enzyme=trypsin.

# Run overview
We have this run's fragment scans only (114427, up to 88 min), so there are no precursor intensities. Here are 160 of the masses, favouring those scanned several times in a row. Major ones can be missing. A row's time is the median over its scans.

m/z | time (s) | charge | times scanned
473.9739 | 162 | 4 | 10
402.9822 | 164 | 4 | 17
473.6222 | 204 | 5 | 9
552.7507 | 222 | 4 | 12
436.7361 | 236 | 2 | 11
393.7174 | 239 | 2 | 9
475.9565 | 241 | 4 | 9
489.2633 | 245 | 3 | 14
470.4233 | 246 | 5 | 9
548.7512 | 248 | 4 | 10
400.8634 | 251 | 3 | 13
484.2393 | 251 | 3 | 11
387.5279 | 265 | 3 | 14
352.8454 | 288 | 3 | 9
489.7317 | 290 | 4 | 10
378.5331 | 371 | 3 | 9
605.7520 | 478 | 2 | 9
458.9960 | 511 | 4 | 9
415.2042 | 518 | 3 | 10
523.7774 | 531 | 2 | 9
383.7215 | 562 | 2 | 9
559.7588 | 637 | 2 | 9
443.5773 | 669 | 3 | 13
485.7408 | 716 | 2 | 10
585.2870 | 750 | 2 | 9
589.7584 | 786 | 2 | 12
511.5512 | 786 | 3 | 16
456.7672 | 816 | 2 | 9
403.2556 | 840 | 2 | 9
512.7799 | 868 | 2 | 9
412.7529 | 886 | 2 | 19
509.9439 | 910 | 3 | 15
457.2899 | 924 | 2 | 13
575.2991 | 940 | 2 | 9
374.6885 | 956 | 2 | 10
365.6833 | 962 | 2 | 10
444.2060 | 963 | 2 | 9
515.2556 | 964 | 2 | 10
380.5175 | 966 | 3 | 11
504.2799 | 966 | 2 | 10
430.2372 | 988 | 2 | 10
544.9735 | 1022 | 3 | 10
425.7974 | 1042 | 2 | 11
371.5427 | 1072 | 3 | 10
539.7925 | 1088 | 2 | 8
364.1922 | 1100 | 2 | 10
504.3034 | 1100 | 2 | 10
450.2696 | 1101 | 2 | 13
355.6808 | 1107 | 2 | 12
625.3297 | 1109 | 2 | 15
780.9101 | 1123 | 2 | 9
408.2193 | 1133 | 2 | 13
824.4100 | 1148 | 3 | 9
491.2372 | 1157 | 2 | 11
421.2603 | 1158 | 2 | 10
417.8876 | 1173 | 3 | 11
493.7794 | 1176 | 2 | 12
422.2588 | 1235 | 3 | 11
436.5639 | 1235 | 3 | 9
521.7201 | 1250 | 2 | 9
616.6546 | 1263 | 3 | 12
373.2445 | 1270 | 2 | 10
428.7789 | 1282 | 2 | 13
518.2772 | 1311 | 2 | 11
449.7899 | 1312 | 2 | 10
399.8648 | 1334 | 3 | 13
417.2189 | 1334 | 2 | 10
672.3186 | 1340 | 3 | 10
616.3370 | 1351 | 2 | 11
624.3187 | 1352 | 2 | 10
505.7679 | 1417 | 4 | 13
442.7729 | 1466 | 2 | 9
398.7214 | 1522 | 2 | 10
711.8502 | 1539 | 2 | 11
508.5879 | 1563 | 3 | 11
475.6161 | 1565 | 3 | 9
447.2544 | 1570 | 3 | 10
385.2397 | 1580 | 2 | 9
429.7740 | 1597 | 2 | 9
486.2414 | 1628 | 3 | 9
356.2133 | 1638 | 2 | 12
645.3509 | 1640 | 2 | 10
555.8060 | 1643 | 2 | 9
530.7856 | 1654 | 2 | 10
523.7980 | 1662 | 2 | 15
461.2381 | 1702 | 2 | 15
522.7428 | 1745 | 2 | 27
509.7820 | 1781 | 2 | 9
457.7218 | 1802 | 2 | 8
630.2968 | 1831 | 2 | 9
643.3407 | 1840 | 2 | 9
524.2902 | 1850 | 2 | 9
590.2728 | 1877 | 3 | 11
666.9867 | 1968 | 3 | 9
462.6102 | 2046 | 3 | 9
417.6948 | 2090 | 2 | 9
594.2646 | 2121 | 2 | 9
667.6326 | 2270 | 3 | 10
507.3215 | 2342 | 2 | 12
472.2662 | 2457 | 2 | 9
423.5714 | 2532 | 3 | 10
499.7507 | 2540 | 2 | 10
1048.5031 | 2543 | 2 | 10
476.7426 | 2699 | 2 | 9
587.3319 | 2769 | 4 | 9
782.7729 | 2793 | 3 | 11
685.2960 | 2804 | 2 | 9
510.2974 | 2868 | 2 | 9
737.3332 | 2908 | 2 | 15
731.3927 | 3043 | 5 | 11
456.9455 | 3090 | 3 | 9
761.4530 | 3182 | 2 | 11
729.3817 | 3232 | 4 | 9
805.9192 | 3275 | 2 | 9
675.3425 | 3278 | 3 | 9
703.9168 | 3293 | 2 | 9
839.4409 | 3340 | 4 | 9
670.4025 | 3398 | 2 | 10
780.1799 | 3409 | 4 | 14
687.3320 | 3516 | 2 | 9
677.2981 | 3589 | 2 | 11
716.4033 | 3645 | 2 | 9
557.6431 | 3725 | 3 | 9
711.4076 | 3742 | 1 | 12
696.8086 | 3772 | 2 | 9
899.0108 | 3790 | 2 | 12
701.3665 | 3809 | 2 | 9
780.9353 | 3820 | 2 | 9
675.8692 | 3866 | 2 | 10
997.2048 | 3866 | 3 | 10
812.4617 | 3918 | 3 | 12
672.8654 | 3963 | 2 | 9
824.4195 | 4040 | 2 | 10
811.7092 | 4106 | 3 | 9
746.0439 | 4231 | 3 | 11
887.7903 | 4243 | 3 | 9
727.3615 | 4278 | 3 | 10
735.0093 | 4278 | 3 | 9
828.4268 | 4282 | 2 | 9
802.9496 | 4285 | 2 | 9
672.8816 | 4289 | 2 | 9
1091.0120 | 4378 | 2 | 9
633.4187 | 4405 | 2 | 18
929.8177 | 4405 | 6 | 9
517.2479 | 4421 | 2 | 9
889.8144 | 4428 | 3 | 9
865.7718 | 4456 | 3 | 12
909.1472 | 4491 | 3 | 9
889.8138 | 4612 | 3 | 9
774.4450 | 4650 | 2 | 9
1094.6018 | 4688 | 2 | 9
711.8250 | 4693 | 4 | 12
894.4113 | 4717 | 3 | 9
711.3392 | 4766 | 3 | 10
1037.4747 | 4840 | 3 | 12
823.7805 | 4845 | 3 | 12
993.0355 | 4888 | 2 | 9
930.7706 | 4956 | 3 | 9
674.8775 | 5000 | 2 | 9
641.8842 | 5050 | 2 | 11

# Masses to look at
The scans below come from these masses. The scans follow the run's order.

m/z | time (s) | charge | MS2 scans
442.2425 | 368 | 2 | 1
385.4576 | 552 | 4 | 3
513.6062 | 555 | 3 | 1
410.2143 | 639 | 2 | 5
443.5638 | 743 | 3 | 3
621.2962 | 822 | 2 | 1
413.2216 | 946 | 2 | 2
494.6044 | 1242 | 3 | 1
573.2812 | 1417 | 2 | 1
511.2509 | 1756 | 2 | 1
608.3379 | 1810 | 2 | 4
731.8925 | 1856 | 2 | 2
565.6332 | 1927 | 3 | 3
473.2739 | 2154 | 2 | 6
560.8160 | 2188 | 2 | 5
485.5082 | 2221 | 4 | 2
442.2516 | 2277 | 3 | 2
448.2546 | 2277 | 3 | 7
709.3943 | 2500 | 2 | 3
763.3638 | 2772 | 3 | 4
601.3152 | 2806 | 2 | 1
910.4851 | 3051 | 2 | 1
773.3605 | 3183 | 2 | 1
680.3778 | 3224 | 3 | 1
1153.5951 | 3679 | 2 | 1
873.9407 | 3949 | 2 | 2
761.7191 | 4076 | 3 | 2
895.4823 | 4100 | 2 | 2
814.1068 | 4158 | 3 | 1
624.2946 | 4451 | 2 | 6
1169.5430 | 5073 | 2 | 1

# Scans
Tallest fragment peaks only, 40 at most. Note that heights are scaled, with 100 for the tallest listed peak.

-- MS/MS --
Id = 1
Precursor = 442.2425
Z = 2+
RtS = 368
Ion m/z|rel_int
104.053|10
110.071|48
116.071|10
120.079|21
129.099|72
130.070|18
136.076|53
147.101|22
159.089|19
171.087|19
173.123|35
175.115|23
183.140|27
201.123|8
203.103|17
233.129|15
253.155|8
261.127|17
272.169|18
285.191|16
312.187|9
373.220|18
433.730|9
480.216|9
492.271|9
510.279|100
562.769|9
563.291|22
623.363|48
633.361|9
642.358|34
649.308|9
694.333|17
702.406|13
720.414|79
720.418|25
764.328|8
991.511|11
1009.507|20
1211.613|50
Interpretation: YPIHTPR, 99%
Marked peaks:
m/z 510.279: y4
m/z 720.414: y6
m/z 136.076: Y immonium
m/z 110.071: H immonium
m/z 623.363: y5
m/z 373.220: y3
m/z 272.169: y2
m/z 261.127: b2
m/z 233.129: a2
m/z 702.406: y6-H2O
m/z 492.271: y4-H2O
m/z 312.187: y5²⁺
m/z 433.730: prec-NH3²⁺

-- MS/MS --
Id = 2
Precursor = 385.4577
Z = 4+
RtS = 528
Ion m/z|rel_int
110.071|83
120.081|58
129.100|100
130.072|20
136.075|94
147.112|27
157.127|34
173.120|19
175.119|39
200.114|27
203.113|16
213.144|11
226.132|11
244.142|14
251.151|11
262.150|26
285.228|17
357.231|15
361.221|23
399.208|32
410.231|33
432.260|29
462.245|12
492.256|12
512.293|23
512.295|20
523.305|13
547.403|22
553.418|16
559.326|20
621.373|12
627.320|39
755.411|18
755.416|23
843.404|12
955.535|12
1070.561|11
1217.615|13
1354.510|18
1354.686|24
Interpretation: ALHFDTVKDIHSR, 99%
Marked peaks:
m/z 110.071: H immonium
m/z 120.081: F immonium
m/z 175.119: y1
m/z 627.320: y5
m/z 399.208: y3
m/z 262.150: y2
m/z 1354.686: y11
m/z 755.416: y6
m/z 512.295: y4
m/z 244.142: y2-H2O
m/z 1217.615: y10
m/z 955.535: y8
m/z 1070.561: y9

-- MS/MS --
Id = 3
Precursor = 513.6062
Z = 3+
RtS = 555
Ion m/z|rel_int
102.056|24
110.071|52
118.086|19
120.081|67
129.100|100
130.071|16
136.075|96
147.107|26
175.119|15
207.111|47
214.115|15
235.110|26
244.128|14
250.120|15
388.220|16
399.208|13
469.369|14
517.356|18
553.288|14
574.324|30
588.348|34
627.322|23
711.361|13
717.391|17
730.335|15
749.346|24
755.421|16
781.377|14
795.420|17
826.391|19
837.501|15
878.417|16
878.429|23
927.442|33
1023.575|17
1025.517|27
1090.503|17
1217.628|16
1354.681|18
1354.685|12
The same neutral mass as scan 2, in a different charge state and at about the same time. Shared peaks include that scan's y1, y3, y5, y6, y10 and y11.
Interpretation: ALHFDTVKDIHSR, 99%
Marked peaks:
m/z 120.081: F immonium
m/z 110.071: H immonium
m/z 627.322: y5
m/z 1217.628: y10
m/z 755.421: y6
m/z 175.119: y1
m/z 399.208: y3
m/z 1354.685: y11

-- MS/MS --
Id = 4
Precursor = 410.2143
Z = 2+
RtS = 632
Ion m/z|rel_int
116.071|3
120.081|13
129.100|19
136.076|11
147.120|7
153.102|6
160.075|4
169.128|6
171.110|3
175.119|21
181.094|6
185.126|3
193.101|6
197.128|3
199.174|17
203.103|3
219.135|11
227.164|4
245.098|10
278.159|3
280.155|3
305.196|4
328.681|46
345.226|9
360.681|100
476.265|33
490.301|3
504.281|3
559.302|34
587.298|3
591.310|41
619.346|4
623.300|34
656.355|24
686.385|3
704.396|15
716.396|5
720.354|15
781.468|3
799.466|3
Interpretation: VPM(+15.99)MGIR, 98%
Marked peaks:
m/z 360.681: y6²⁺
m/z 328.681: y6-CH4SO²⁺
m/z 559.302: y5-CH4SO
m/z 623.300: y5
m/z 476.265: y4
m/z 656.355: y6-CH4SO
m/z 175.119: y1
m/z 720.354: y6
m/z 345.226: y3
m/z 197.128: b2

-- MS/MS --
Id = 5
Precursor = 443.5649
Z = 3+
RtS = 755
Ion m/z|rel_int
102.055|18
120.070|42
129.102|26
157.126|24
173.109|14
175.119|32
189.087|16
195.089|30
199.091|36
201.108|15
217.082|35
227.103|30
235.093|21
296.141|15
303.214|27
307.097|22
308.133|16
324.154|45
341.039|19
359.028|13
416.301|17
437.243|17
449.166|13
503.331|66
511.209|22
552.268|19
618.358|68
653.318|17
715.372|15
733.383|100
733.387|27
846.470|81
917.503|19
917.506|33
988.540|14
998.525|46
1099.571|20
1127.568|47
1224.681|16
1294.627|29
Interpretation: NPEAALDDSLKR, 99%
Marked peaks:
m/z 733.383: y6
m/z 846.470: y7
m/z 618.358: y5
m/z 503.331: y4
m/z 917.506: y8
m/z 175.119: y1
m/z 227.103: internal PE
m/z 303.214: y2
m/z 1099.571: y10-H2O
m/z 102.055: E immonium
m/z 416.301: y3
m/z 715.372: y6-H2O
m/z 988.540: y9

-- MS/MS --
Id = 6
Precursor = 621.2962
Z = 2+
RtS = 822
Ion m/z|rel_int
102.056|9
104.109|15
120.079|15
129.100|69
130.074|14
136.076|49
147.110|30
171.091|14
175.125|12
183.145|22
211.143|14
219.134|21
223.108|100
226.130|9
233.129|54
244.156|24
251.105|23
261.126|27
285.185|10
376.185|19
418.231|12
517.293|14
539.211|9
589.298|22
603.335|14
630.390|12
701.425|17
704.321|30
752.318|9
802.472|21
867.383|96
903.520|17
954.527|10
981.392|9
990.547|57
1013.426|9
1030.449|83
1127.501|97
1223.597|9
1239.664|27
Interpretation: IPYYDNVNDK picked at isotope +1, 99%
Marked peaks:
m/z 1127.501: y9
m/z 867.383: y7
m/z 1030.449: y8
m/z 136.076: Y immonium
m/z 147.110: y1
m/z 704.321: y6
m/z 589.298: y5
m/z 376.185: y3
m/z 211.143: b2
m/z 1013.426: y8-NH3
m/z 539.211: internal PYYD

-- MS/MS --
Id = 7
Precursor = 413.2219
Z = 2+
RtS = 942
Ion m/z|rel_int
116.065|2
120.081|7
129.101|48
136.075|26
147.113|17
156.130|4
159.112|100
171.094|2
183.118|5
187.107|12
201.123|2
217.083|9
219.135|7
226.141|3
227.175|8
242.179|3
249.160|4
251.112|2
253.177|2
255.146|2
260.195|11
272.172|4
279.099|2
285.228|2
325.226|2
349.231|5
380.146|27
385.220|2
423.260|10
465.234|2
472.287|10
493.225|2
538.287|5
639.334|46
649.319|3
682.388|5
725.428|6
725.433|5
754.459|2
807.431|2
Interpretation: SVTDYIK, 99%
Marked peaks:
m/z 159.112: a2
m/z 129.101: y1-H2O
m/z 639.334: y5
m/z 380.146: internal TDY
m/z 136.075: Y immonium
m/z 147.113: y1
m/z 187.107: b2
m/z 260.195: y2
m/z 423.260: y3
m/z 217.083: internal TD
m/z 538.287: y4
m/z 493.225: internal TDYI
m/z 201.123: internal VT
m/z 279.099: internal DY

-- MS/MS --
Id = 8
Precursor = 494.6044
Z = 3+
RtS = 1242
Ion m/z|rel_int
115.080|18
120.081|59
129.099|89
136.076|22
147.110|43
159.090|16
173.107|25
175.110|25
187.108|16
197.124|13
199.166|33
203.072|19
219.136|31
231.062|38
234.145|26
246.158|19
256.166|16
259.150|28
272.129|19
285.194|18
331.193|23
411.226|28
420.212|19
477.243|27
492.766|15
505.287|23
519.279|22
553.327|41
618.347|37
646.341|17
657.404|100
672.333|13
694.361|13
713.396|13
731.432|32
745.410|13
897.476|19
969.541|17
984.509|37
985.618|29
Interpretation: GDVIISNDGHTILK, 90%
Marked peaks:
m/z 147.110: y1
m/z 984.509: y9
m/z 272.129: b3
m/z 897.476: y8
m/z 492.766: y9²⁺

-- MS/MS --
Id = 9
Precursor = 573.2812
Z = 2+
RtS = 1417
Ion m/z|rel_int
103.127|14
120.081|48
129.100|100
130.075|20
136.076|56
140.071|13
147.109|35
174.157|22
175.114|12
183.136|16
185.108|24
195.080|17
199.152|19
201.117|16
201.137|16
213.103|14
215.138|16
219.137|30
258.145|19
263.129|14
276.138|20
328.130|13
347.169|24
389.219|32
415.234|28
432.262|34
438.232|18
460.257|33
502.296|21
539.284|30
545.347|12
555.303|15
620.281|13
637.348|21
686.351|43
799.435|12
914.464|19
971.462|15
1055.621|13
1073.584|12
Interpretation: ETDLFTYQK picked at isotope +1, 99%
Marked peaks:
m/z 136.076: Y immonium
m/z 120.081: F immonium
m/z 686.351: y5
m/z 539.284: y4
m/z 914.464: y7
m/z 258.145: y2-NH3
m/z 438.232: y3
m/z 799.435: y6

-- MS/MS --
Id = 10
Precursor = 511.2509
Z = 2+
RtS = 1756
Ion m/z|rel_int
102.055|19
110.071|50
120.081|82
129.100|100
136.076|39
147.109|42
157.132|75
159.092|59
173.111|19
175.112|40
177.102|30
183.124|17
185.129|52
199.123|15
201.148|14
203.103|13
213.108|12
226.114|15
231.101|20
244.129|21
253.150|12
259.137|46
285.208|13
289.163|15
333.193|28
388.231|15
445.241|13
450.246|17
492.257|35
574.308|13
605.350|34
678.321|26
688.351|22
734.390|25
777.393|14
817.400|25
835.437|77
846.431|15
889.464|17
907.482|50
Interpretation: GFENWVGGR, 80%
Marked peaks:
m/z 120.081: F immonium
m/z 159.092: W immonium
m/z 177.102: a2
m/z 817.400: y7
m/z 688.351: y6
m/z 102.055: E immonium
m/z 289.163: y3
m/z 388.231: y4
m/z 574.308: y5

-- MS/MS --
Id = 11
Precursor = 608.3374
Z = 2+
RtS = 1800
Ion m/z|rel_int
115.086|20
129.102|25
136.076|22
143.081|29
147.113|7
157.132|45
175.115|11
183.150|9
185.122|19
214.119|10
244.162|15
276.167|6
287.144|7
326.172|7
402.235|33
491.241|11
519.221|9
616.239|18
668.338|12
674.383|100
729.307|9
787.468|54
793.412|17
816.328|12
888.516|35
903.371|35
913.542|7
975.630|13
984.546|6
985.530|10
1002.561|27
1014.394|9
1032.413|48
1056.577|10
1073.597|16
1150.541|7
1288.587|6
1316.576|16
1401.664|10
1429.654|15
Interpretation: AAANTLGELVTR, 99%
Marked peaks:
m/z 674.383: y6
m/z 787.468: y7
m/z 888.516: y8
m/z 143.081: b2
m/z 1002.561: y9
m/z 115.086: a2
m/z 1073.597: y10
m/z 985.530: y9-NH3
m/z 1056.577: y10-NH3
m/z 214.119: b3
m/z 984.546: y9-H2O
m/z 276.167: y2

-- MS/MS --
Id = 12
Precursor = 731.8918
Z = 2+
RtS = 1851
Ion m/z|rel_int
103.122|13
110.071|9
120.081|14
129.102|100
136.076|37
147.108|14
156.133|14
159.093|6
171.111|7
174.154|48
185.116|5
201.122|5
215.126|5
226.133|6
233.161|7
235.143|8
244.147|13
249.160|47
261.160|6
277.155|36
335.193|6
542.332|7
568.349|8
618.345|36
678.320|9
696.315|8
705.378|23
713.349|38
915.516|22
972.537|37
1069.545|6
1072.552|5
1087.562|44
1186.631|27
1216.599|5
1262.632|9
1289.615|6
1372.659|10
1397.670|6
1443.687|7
Interpretation: IYVDGPLSPSVTSK, 99%
Marked peaks:
m/z 129.102: y1-H2O
m/z 249.160: a2
m/z 1087.562: y11
m/z 972.537: y10
m/z 136.076: Y immonium
m/z 618.345: y6
m/z 277.155: b2
m/z 1186.631: y12
m/z 705.378: y7
m/z 915.516: y9
m/z 335.193: y3
m/z 1069.545: y11-H2O
m/z 201.122: internal LS

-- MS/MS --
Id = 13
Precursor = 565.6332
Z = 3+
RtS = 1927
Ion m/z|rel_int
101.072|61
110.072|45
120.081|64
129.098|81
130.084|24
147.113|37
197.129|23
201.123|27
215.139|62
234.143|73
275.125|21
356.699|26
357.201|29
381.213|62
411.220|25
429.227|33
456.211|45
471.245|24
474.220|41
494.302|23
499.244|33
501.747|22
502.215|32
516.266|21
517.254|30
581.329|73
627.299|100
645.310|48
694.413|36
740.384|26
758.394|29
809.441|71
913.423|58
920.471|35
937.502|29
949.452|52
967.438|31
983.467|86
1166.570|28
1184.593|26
Interpretation: EIHHQLQDLSLFSK, 99%
Marked peaks:
m/z 627.299: b5-H2O
m/z 983.467: b8-H2O
m/z 581.329: y5
m/z 234.143: y2
m/z 809.441: y7
m/z 120.081: F immonium
m/z 215.139: a2
m/z 381.213: y3
m/z 101.072: Q immonium
m/z 645.310: b5
m/z 110.072: H immonium
m/z 147.113: y1
m/z 694.413: y6
m/z 920.471: y8-NH3
m/z 499.244: b4-H2O
m/z 517.254: b4
m/z 758.394: b6
m/z 937.502: y8
m/z 201.123: internal LS
m/z 740.384: b6-H2O
m/z 130.084: y1-NH3
m/z 494.302: y4
m/z 275.125: internal HH
m/z 516.266: internal IHHQ

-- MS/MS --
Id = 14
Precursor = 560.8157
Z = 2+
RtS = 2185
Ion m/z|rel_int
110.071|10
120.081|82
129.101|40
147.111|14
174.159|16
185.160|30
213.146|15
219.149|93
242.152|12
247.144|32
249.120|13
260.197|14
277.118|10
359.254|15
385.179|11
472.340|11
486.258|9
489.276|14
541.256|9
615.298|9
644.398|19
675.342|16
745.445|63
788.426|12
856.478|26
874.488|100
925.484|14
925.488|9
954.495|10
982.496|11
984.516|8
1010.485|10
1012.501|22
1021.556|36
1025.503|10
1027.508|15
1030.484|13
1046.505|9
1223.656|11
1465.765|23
Interpretation: VFETGDIVLK, 99%
Marked peaks:
m/z 874.488: y8
m/z 219.149: a2
m/z 120.081: F immonium
m/z 745.445: y7
m/z 129.101: y1-H2O
m/z 1021.556: y9
m/z 247.144: b2
m/z 856.478: y8-H2O
m/z 644.398: y6
m/z 147.111: y1
m/z 260.197: y2
m/z 277.118: internal FE

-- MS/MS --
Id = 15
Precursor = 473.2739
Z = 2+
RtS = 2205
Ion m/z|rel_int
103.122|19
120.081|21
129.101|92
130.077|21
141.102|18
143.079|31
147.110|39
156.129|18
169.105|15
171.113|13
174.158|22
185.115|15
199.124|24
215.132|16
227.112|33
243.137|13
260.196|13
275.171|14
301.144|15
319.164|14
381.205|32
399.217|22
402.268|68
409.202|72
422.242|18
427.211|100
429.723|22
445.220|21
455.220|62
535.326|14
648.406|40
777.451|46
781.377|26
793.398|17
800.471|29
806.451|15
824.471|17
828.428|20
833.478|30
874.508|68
Interpretation: APELLFGAK, 99%
Marked peaks:
m/z 874.508: y8
m/z 777.451: y7
m/z 648.406: y6
m/z 120.081: F immonium
m/z 422.242: y4
m/z 141.102: a2
m/z 535.326: y5
m/z 275.171: y3

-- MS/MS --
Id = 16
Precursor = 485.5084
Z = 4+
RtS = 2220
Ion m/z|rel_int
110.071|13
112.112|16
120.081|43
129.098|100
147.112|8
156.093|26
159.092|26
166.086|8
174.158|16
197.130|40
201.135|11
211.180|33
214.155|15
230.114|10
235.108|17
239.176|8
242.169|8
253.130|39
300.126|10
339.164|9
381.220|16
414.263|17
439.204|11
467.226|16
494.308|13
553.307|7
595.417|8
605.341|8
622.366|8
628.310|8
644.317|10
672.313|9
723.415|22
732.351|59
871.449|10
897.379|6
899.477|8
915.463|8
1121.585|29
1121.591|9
Interpretation: QIDFWKPDSVTQIKPH, 90%
Marked peaks:
m/z 120.081: F immonium
m/z 253.130: y2
m/z 159.092: W immonium
m/z 723.415: y6
m/z 381.220: y3
m/z 214.155: a2
m/z 110.071: H immonium
m/z 494.308: y4
m/z 672.313: b5-H2O
m/z 1121.591: y10
m/z 339.164: b3-H2O
m/z 915.463: b7
m/z 605.341: y5-NH3
m/z 622.366: y5

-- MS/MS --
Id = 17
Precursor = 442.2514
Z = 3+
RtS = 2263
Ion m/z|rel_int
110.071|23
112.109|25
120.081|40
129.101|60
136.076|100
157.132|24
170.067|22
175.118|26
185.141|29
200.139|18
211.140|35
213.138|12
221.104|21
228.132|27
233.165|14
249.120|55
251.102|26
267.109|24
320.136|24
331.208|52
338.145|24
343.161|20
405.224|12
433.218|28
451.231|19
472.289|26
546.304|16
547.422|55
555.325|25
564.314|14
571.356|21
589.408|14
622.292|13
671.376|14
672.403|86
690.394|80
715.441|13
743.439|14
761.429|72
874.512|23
Interpretation: EHALLAYT(-18.01)LGVR, 85%
Marked peaks:
m/z 136.076: Y immonium
m/z 690.394: y6
m/z 761.429: y7
m/z 331.208: y3
m/z 433.218: b4-H2O
m/z 175.118: y1
m/z 267.109: b2
m/z 320.136: b3-H2O
m/z 338.145: b3
m/z 874.512: y8
m/z 110.071: H immonium
m/z 451.231: b4
m/z 546.304: b5-H2O
m/z 564.314: b5

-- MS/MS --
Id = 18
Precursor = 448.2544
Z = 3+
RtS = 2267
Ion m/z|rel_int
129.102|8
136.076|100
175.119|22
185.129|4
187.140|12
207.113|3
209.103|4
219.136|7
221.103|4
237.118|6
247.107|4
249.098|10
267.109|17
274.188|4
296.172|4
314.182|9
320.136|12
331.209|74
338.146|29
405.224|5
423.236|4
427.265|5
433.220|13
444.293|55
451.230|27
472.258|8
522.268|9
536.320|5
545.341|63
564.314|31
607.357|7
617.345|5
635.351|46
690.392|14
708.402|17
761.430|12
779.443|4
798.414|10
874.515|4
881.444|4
Relative to scan 17, the neutral mass is about 18.01 Da heavier. Recurring here: scan 17's b2, b3, b4, b5, y1 and y3. Shifted by that mass: that scan's y6 to 708.402, y7 to 779.443.
Interpretation: EHALLAYTLGVR, 99%
Marked peaks:
m/z 136.076: Y immonium
m/z 331.209: y3
m/z 545.341: y5
m/z 444.293: y4
m/z 635.351: b6
m/z 564.314: b5
m/z 338.146: b3
m/z 451.230: b4
m/z 175.119: y1
m/z 708.402: y6
m/z 267.109: b2
m/z 690.392: y6-H2O
m/z 433.220: b4-H2O
m/z 761.430: y7-H2O
m/z 320.136: b3-H2O
m/z 249.098: b2-H2O
m/z 798.414: b7
m/z 314.182: y3-NH3
m/z 607.357: y11²⁺
m/z 536.320: a5
m/z 617.345: b6-H2O
m/z 427.265: y4-NH3
m/z 779.443: y7
m/z 874.515: y8-H2O
m/z 185.129: internal AL
m/z 209.103: internal HA
m/z 274.188: y2
m/z 881.444: b8-H2O
m/z 423.236: a4

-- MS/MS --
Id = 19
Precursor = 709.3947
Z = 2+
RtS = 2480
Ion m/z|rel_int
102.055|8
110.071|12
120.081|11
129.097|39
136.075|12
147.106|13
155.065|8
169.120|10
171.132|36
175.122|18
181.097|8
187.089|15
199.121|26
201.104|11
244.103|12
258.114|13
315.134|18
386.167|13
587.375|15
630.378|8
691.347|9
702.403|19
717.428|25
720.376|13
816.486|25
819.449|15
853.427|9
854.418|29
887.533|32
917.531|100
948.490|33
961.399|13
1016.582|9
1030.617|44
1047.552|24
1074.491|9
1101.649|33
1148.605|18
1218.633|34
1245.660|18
Interpretation: VVDSEGLSALALSR picked at isotope +1, 80%
Marked peaks:
m/z 1218.633: y12
m/z 887.533: y9
m/z 717.428: y7
m/z 175.122: y1
m/z 1016.582: y10
m/z 102.055: E immonium

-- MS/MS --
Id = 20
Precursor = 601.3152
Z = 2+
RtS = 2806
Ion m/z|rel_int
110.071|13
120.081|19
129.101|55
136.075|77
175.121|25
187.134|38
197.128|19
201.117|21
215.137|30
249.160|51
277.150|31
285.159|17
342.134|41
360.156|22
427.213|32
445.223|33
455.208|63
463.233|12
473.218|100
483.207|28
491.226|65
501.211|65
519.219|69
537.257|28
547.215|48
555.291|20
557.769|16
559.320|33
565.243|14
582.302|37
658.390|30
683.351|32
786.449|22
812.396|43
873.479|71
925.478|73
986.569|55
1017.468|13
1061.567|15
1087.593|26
Interpretation: LYLETPYFR, 99%
Marked peaks:
m/z 136.075: Y immonium
m/z 925.478: y7
m/z 249.160: a2
m/z 812.396: y6
m/z 582.302: y4
m/z 683.351: y5
m/z 277.150: b2
m/z 175.121: y1
m/z 120.081: F immonium
m/z 463.233: y7²⁺

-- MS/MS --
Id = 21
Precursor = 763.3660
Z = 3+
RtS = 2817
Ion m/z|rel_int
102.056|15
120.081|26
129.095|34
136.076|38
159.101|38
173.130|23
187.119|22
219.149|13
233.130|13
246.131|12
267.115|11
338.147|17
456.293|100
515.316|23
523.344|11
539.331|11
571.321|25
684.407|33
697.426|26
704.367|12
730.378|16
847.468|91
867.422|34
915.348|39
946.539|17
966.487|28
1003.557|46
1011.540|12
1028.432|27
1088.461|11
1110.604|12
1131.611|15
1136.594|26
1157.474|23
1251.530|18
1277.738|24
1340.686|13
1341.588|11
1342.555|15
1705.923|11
Interpretation: EHAPYSDDLEQGVYLDPLAR, 99%
Marked peaks:
m/z 456.293: y4
m/z 847.468: y7
m/z 1003.557: y9
m/z 915.348: b8
m/z 136.076: Y immonium
m/z 684.407: y6
m/z 1028.432: b9
m/z 571.321: y5
m/z 1157.474: b10
m/z 946.539: y8
m/z 338.147: b3
m/z 102.056: a1
m/z 1131.611: y10
m/z 1342.555: b12

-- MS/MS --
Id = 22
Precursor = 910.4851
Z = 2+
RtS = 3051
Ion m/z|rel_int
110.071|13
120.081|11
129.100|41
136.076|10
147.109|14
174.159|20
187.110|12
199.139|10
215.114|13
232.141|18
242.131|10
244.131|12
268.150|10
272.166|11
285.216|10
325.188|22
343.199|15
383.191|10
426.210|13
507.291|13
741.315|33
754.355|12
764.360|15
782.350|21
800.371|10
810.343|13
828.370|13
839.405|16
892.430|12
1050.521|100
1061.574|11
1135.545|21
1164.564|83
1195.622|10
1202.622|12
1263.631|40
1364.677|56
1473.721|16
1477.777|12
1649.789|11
Interpretation: GITALTVNPLVSGSYDGR, 90%
Marked peaks:
m/z 1050.521: y10
m/z 1164.564: y11
m/z 1364.677: y13
m/z 1263.631: y12
m/z 741.315: y7
m/z 325.188: b4-H2O
m/z 232.141: y2
m/z 343.199: b4
m/z 215.114: y2-NH3
m/z 1477.777: y14
m/z 187.110: internal VS
m/z 244.131: internal VSG
m/z 136.076: Y immonium

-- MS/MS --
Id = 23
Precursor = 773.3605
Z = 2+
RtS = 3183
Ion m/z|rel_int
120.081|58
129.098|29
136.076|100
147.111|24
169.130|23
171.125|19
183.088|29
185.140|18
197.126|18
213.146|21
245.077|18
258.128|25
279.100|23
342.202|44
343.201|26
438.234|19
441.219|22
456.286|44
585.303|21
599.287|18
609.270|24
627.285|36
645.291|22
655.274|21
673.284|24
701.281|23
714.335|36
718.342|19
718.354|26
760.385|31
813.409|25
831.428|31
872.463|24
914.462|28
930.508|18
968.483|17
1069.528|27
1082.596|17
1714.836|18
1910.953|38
Interpretation: (-17.03)-QLYDETVEFYQK, 99%
Marked peaks:
m/z 136.076: Y immonium
m/z 120.081: F immonium
m/z 714.335: y5
m/z 914.462: y7
m/z 813.409: y6
m/z 147.111: y1
m/z 585.303: y4
m/z 438.234: y3
m/z 197.126: a2

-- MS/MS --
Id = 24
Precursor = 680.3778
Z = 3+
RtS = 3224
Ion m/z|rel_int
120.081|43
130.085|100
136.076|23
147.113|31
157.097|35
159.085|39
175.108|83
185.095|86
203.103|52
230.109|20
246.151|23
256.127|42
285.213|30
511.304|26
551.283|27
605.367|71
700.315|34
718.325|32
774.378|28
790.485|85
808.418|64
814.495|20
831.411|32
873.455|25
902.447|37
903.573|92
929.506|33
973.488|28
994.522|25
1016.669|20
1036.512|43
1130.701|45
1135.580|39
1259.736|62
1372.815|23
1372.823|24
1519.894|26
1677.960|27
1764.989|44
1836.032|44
Interpretation: TTASGTFLENIIGKPVYVK picked at isotope +1, 99%
Marked peaks:
m/z 130.085: y1-NH3
m/z 903.573: y8
m/z 185.095: b2-H2O
m/z 790.485: y7
m/z 175.108: a2
m/z 605.367: y5
m/z 1259.736: y11
m/z 203.103: b2
m/z 1130.701: y10
m/z 1836.032: y17
m/z 1764.989: y16
m/z 120.081: F immonium
m/z 256.127: b3-H2O
m/z 1135.580: b11
m/z 147.113: y1
m/z 1677.960: y15
m/z 1519.894: y13
m/z 1372.823: y12
m/z 246.151: y4-NH3²⁺
m/z 136.076: Y immonium
m/z 1016.669: y9

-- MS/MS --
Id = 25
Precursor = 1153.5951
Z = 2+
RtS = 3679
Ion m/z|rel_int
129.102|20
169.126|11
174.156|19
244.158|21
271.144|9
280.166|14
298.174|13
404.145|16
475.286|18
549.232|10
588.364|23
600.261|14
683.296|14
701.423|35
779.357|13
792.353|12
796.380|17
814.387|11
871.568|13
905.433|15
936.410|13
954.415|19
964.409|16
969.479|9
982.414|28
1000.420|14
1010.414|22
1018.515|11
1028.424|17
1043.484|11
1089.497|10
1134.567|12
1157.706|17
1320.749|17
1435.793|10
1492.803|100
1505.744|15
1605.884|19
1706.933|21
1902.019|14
Interpretation: SDNSPVTIGDYSAQAVIINTIK, 90%
Marked peaks:
m/z 1492.803: y14
m/z 588.364: y5
m/z 1706.933: y16
m/z 129.102: y1-H2O
m/z 1605.884: y15
m/z 475.286: y4
m/z 796.380: b8-H2O
m/z 1157.706: y11
m/z 1320.749: y12
m/z 404.145: b4
m/z 600.261: b6
m/z 280.166: internal PVT-H2O
m/z 683.296: b7-H2O
m/z 871.568: y8
m/z 298.174: internal PVT
m/z 814.387: b8
m/z 1435.793: y13

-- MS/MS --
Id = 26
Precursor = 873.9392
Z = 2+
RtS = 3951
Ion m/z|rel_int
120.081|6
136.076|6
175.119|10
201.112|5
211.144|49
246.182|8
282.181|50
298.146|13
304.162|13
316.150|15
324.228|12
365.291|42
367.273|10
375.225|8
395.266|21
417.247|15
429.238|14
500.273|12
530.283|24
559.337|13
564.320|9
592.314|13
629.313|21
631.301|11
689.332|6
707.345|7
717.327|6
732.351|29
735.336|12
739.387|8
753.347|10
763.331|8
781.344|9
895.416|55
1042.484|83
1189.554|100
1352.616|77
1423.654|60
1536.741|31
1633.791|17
Interpretation: IPLAYFFYTTPEER, 99%
Marked peaks:
m/z 1189.554: y9
m/z 1042.484: y8
m/z 1352.616: y10
m/z 1423.654: y11
m/z 895.416: y7
m/z 282.181: internal PLA
m/z 211.144: b2
m/z 1536.741: y12
m/z 732.351: y6
m/z 395.266: b4
m/z 1633.791: y13
m/z 304.162: y2
m/z 592.314: internal PLAYF
m/z 324.228: b3
m/z 631.301: y5
m/z 175.119: y1
m/z 367.273: a4
m/z 739.387: internal PLAYFF
m/z 136.076: Y immonium
m/z 120.081: F immonium

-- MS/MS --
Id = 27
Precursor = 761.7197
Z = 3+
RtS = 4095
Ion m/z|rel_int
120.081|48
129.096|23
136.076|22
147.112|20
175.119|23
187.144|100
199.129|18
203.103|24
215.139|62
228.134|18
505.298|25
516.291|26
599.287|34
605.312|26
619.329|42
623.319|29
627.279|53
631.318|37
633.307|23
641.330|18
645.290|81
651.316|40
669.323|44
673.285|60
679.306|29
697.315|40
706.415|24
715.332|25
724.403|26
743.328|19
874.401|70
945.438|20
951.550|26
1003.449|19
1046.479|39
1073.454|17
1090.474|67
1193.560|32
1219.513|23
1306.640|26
Interpretation: APIIESILNLESENEDNNIR, 90%
Marked peaks:
m/z 874.401: y7
m/z 1090.474: y9
m/z 631.318: y5
m/z 516.291: y4
m/z 951.550: b9
m/z 706.415: b7-H2O
m/z 1219.513: y10
m/z 175.119: y1
m/z 743.328: y6-NH3
m/z 1003.449: y8
m/z 1073.454: y9-NH3

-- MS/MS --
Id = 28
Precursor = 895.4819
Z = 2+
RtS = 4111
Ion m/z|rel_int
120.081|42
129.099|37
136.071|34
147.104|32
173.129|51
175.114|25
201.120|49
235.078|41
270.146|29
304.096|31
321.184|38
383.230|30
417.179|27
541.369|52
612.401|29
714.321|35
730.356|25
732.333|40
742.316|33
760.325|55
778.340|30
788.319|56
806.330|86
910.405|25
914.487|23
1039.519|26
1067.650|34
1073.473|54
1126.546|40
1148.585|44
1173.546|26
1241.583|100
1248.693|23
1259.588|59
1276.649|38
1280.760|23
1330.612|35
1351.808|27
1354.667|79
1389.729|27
Interpretation: TVSIIQSFAILDEPEK, 90%
Marked peaks:
m/z 173.129: a2
m/z 201.120: b2
m/z 1148.585: y10
m/z 120.081: F immonium
m/z 1276.649: y11
m/z 383.230: b4-H2O
m/z 270.146: b3-H2O
m/z 1389.729: y12
m/z 730.356: y6
m/z 914.487: y8

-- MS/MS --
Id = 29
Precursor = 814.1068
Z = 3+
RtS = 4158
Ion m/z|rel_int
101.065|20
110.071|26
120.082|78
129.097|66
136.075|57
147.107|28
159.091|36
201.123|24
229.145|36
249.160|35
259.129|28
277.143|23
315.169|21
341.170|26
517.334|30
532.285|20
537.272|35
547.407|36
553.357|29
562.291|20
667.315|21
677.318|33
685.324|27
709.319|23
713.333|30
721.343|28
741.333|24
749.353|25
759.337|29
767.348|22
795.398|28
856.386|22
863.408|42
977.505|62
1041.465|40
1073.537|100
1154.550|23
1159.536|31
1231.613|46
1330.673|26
Interpretation: SLNILLQNNVVSAPLWDAQTSR picked at isotope +1, 85%
Marked peaks:
m/z 1073.537: y9
m/z 1231.613: y11
m/z 863.408: y7
m/z 159.091: W immonium
m/z 537.272: y9²⁺
m/z 677.318: y6
m/z 1330.673: y12
m/z 201.123: b2
m/z 315.169: b3
m/z 562.291: y5

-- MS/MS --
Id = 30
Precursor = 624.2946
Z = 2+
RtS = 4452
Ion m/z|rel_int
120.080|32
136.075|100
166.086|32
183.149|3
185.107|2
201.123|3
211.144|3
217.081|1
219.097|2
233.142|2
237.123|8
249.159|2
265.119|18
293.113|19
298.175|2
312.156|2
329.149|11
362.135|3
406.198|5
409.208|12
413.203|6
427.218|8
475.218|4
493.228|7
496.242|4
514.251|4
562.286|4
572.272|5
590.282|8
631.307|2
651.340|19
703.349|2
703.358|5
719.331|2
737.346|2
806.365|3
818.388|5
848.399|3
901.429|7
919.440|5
Interpretation: YELSPLDTYF, 99%
Marked peaks:
m/z 136.075: Y immonium
m/z 166.086: y1
m/z 120.080: F immonium
m/z 293.113: b2
m/z 265.119: a2
m/z 329.149: y2
m/z 427.218: internal ELSP
m/z 590.282: b5
m/z 901.429: b8-H2O
m/z 493.228: b4
m/z 413.203: internal SPLD
m/z 406.198: b3
m/z 572.272: b5-H2O
m/z 818.388: b7
m/z 919.440: b8
m/z 475.218: b4-H2O
m/z 562.286: a5
m/z 211.144: internal PL
m/z 183.149: internal PL-CO
m/z 201.123: internal LS
m/z 737.346: y6-H2O
m/z 298.175: internal LSP
m/z 217.081: internal DT

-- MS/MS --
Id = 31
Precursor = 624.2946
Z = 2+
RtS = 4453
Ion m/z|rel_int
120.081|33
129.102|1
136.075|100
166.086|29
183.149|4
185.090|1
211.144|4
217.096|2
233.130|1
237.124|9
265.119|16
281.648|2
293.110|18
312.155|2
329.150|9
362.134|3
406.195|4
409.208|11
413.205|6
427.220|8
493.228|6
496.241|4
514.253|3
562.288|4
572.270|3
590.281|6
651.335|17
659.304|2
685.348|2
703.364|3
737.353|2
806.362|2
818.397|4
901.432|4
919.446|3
Same precursor as scan 30 and at about the same time. The peaks in common include scan 30's b2, b3, b4, b5, b7, b8, y1 and y2.
Interpretation: YELSPLDTYF, 99%
Marked peaks:
m/z 136.075: Y immonium
m/z 120.081: F immonium
m/z 166.086: y1
m/z 293.110: b2
m/z 265.119: a2
m/z 329.150: y2
m/z 427.220: internal ELSP
m/z 493.228: b4
m/z 590.281: b5
m/z 413.205: internal SPLD
m/z 183.149: internal PL-CO
m/z 406.195: b3
m/z 901.432: b8-H2O
m/z 562.288: a5
m/z 211.144: internal PL
m/z 818.397: b7
m/z 572.270: b5-H2O
m/z 703.364: b6
m/z 919.446: b8
m/z 737.353: y6-H2O
m/z 685.348: b6-H2O
m/z 185.090: internal SP

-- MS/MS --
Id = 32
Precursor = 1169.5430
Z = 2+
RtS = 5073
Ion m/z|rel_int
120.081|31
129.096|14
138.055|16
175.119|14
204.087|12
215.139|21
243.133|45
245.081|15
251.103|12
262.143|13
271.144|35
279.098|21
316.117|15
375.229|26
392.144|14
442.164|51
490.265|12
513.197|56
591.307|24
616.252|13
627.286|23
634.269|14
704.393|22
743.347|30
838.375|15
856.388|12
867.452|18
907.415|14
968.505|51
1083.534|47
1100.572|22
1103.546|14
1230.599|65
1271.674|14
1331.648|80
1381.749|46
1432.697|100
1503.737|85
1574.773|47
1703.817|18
Interpretation: LEEFDEAATTFDTYLTDLSR picked at isotope +1, 99%
Marked peaks:
m/z 1432.697: y12
m/z 1503.737: y13
m/z 1331.648: y11
m/z 1230.599: y10
m/z 968.505: y8
m/z 1083.534: y9
m/z 1574.773: y14
m/z 243.133: b2
m/z 120.081: F immonium
m/z 375.229: y3
m/z 591.307: y5
m/z 704.393: y6
m/z 215.139: a2
m/z 1703.817: y15
m/z 867.452: y7
m/z 316.117: internal DEA
m/z 392.144: internal EFD
m/z 175.119: y1
m/z 634.269: b5
m/z 616.252: b5-H2O
m/z 490.265: y4

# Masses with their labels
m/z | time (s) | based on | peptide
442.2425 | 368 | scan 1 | YPIHTPR
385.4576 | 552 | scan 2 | ALHFDTVKDIHSR
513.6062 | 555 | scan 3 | ALHFDTVKDIHSR
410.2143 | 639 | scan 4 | VPM(+15.99)MGIR
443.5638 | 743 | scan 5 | NPEAALDDSLKR
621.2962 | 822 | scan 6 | IPYYDNVNDK picked at isotope +1
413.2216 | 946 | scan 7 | SVTDYIK
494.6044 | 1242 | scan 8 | GDVIISNDGHTILK
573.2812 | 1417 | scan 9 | ETDLFTYQK picked at isotope +1
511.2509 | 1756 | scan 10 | GFENWVGGR (uncertain)
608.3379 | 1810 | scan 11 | AAANTLGELVTR
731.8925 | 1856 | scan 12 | IYVDGPLSPSVTSK
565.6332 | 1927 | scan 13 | EIHHQLQDLSLFSK
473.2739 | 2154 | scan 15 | APELLFGAK
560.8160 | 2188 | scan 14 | VFETGDIVLK
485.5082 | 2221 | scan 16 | QIDFWKPDSVTQIKPH
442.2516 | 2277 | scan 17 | EHALLAYT(-18.01)LGVR
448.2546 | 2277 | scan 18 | EHALLAYTLGVR
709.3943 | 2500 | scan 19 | VVDSEGLSALALSR picked at isotope +1 (uncertain)
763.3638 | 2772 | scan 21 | EHAPYSDDLEQGVYLDPLAR
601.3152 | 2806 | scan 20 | LYLETPYFR
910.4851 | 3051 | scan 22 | GITALTVNPLVSGSYDGR
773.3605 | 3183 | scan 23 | (-17.03)-QLYDETVEFYQK
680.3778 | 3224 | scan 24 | TTASGTFLENIIGKPVYVK picked at isotope +1
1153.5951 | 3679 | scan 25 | SDNSPVTIGDYSAQAVIINTIK
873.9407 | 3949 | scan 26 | IPLAYFFYTTPEER
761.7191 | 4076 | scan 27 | APIIESILNLESENEDNNIR
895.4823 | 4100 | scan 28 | TVSIIQSFAILDEPEK
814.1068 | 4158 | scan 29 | SLNILLQNNVVSAPLWDAQTSR picked at isotope +1
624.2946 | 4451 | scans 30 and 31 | YELSPLDTYF
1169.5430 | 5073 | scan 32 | LEEFDEAATTFDTYLTDLSR picked at isotope +1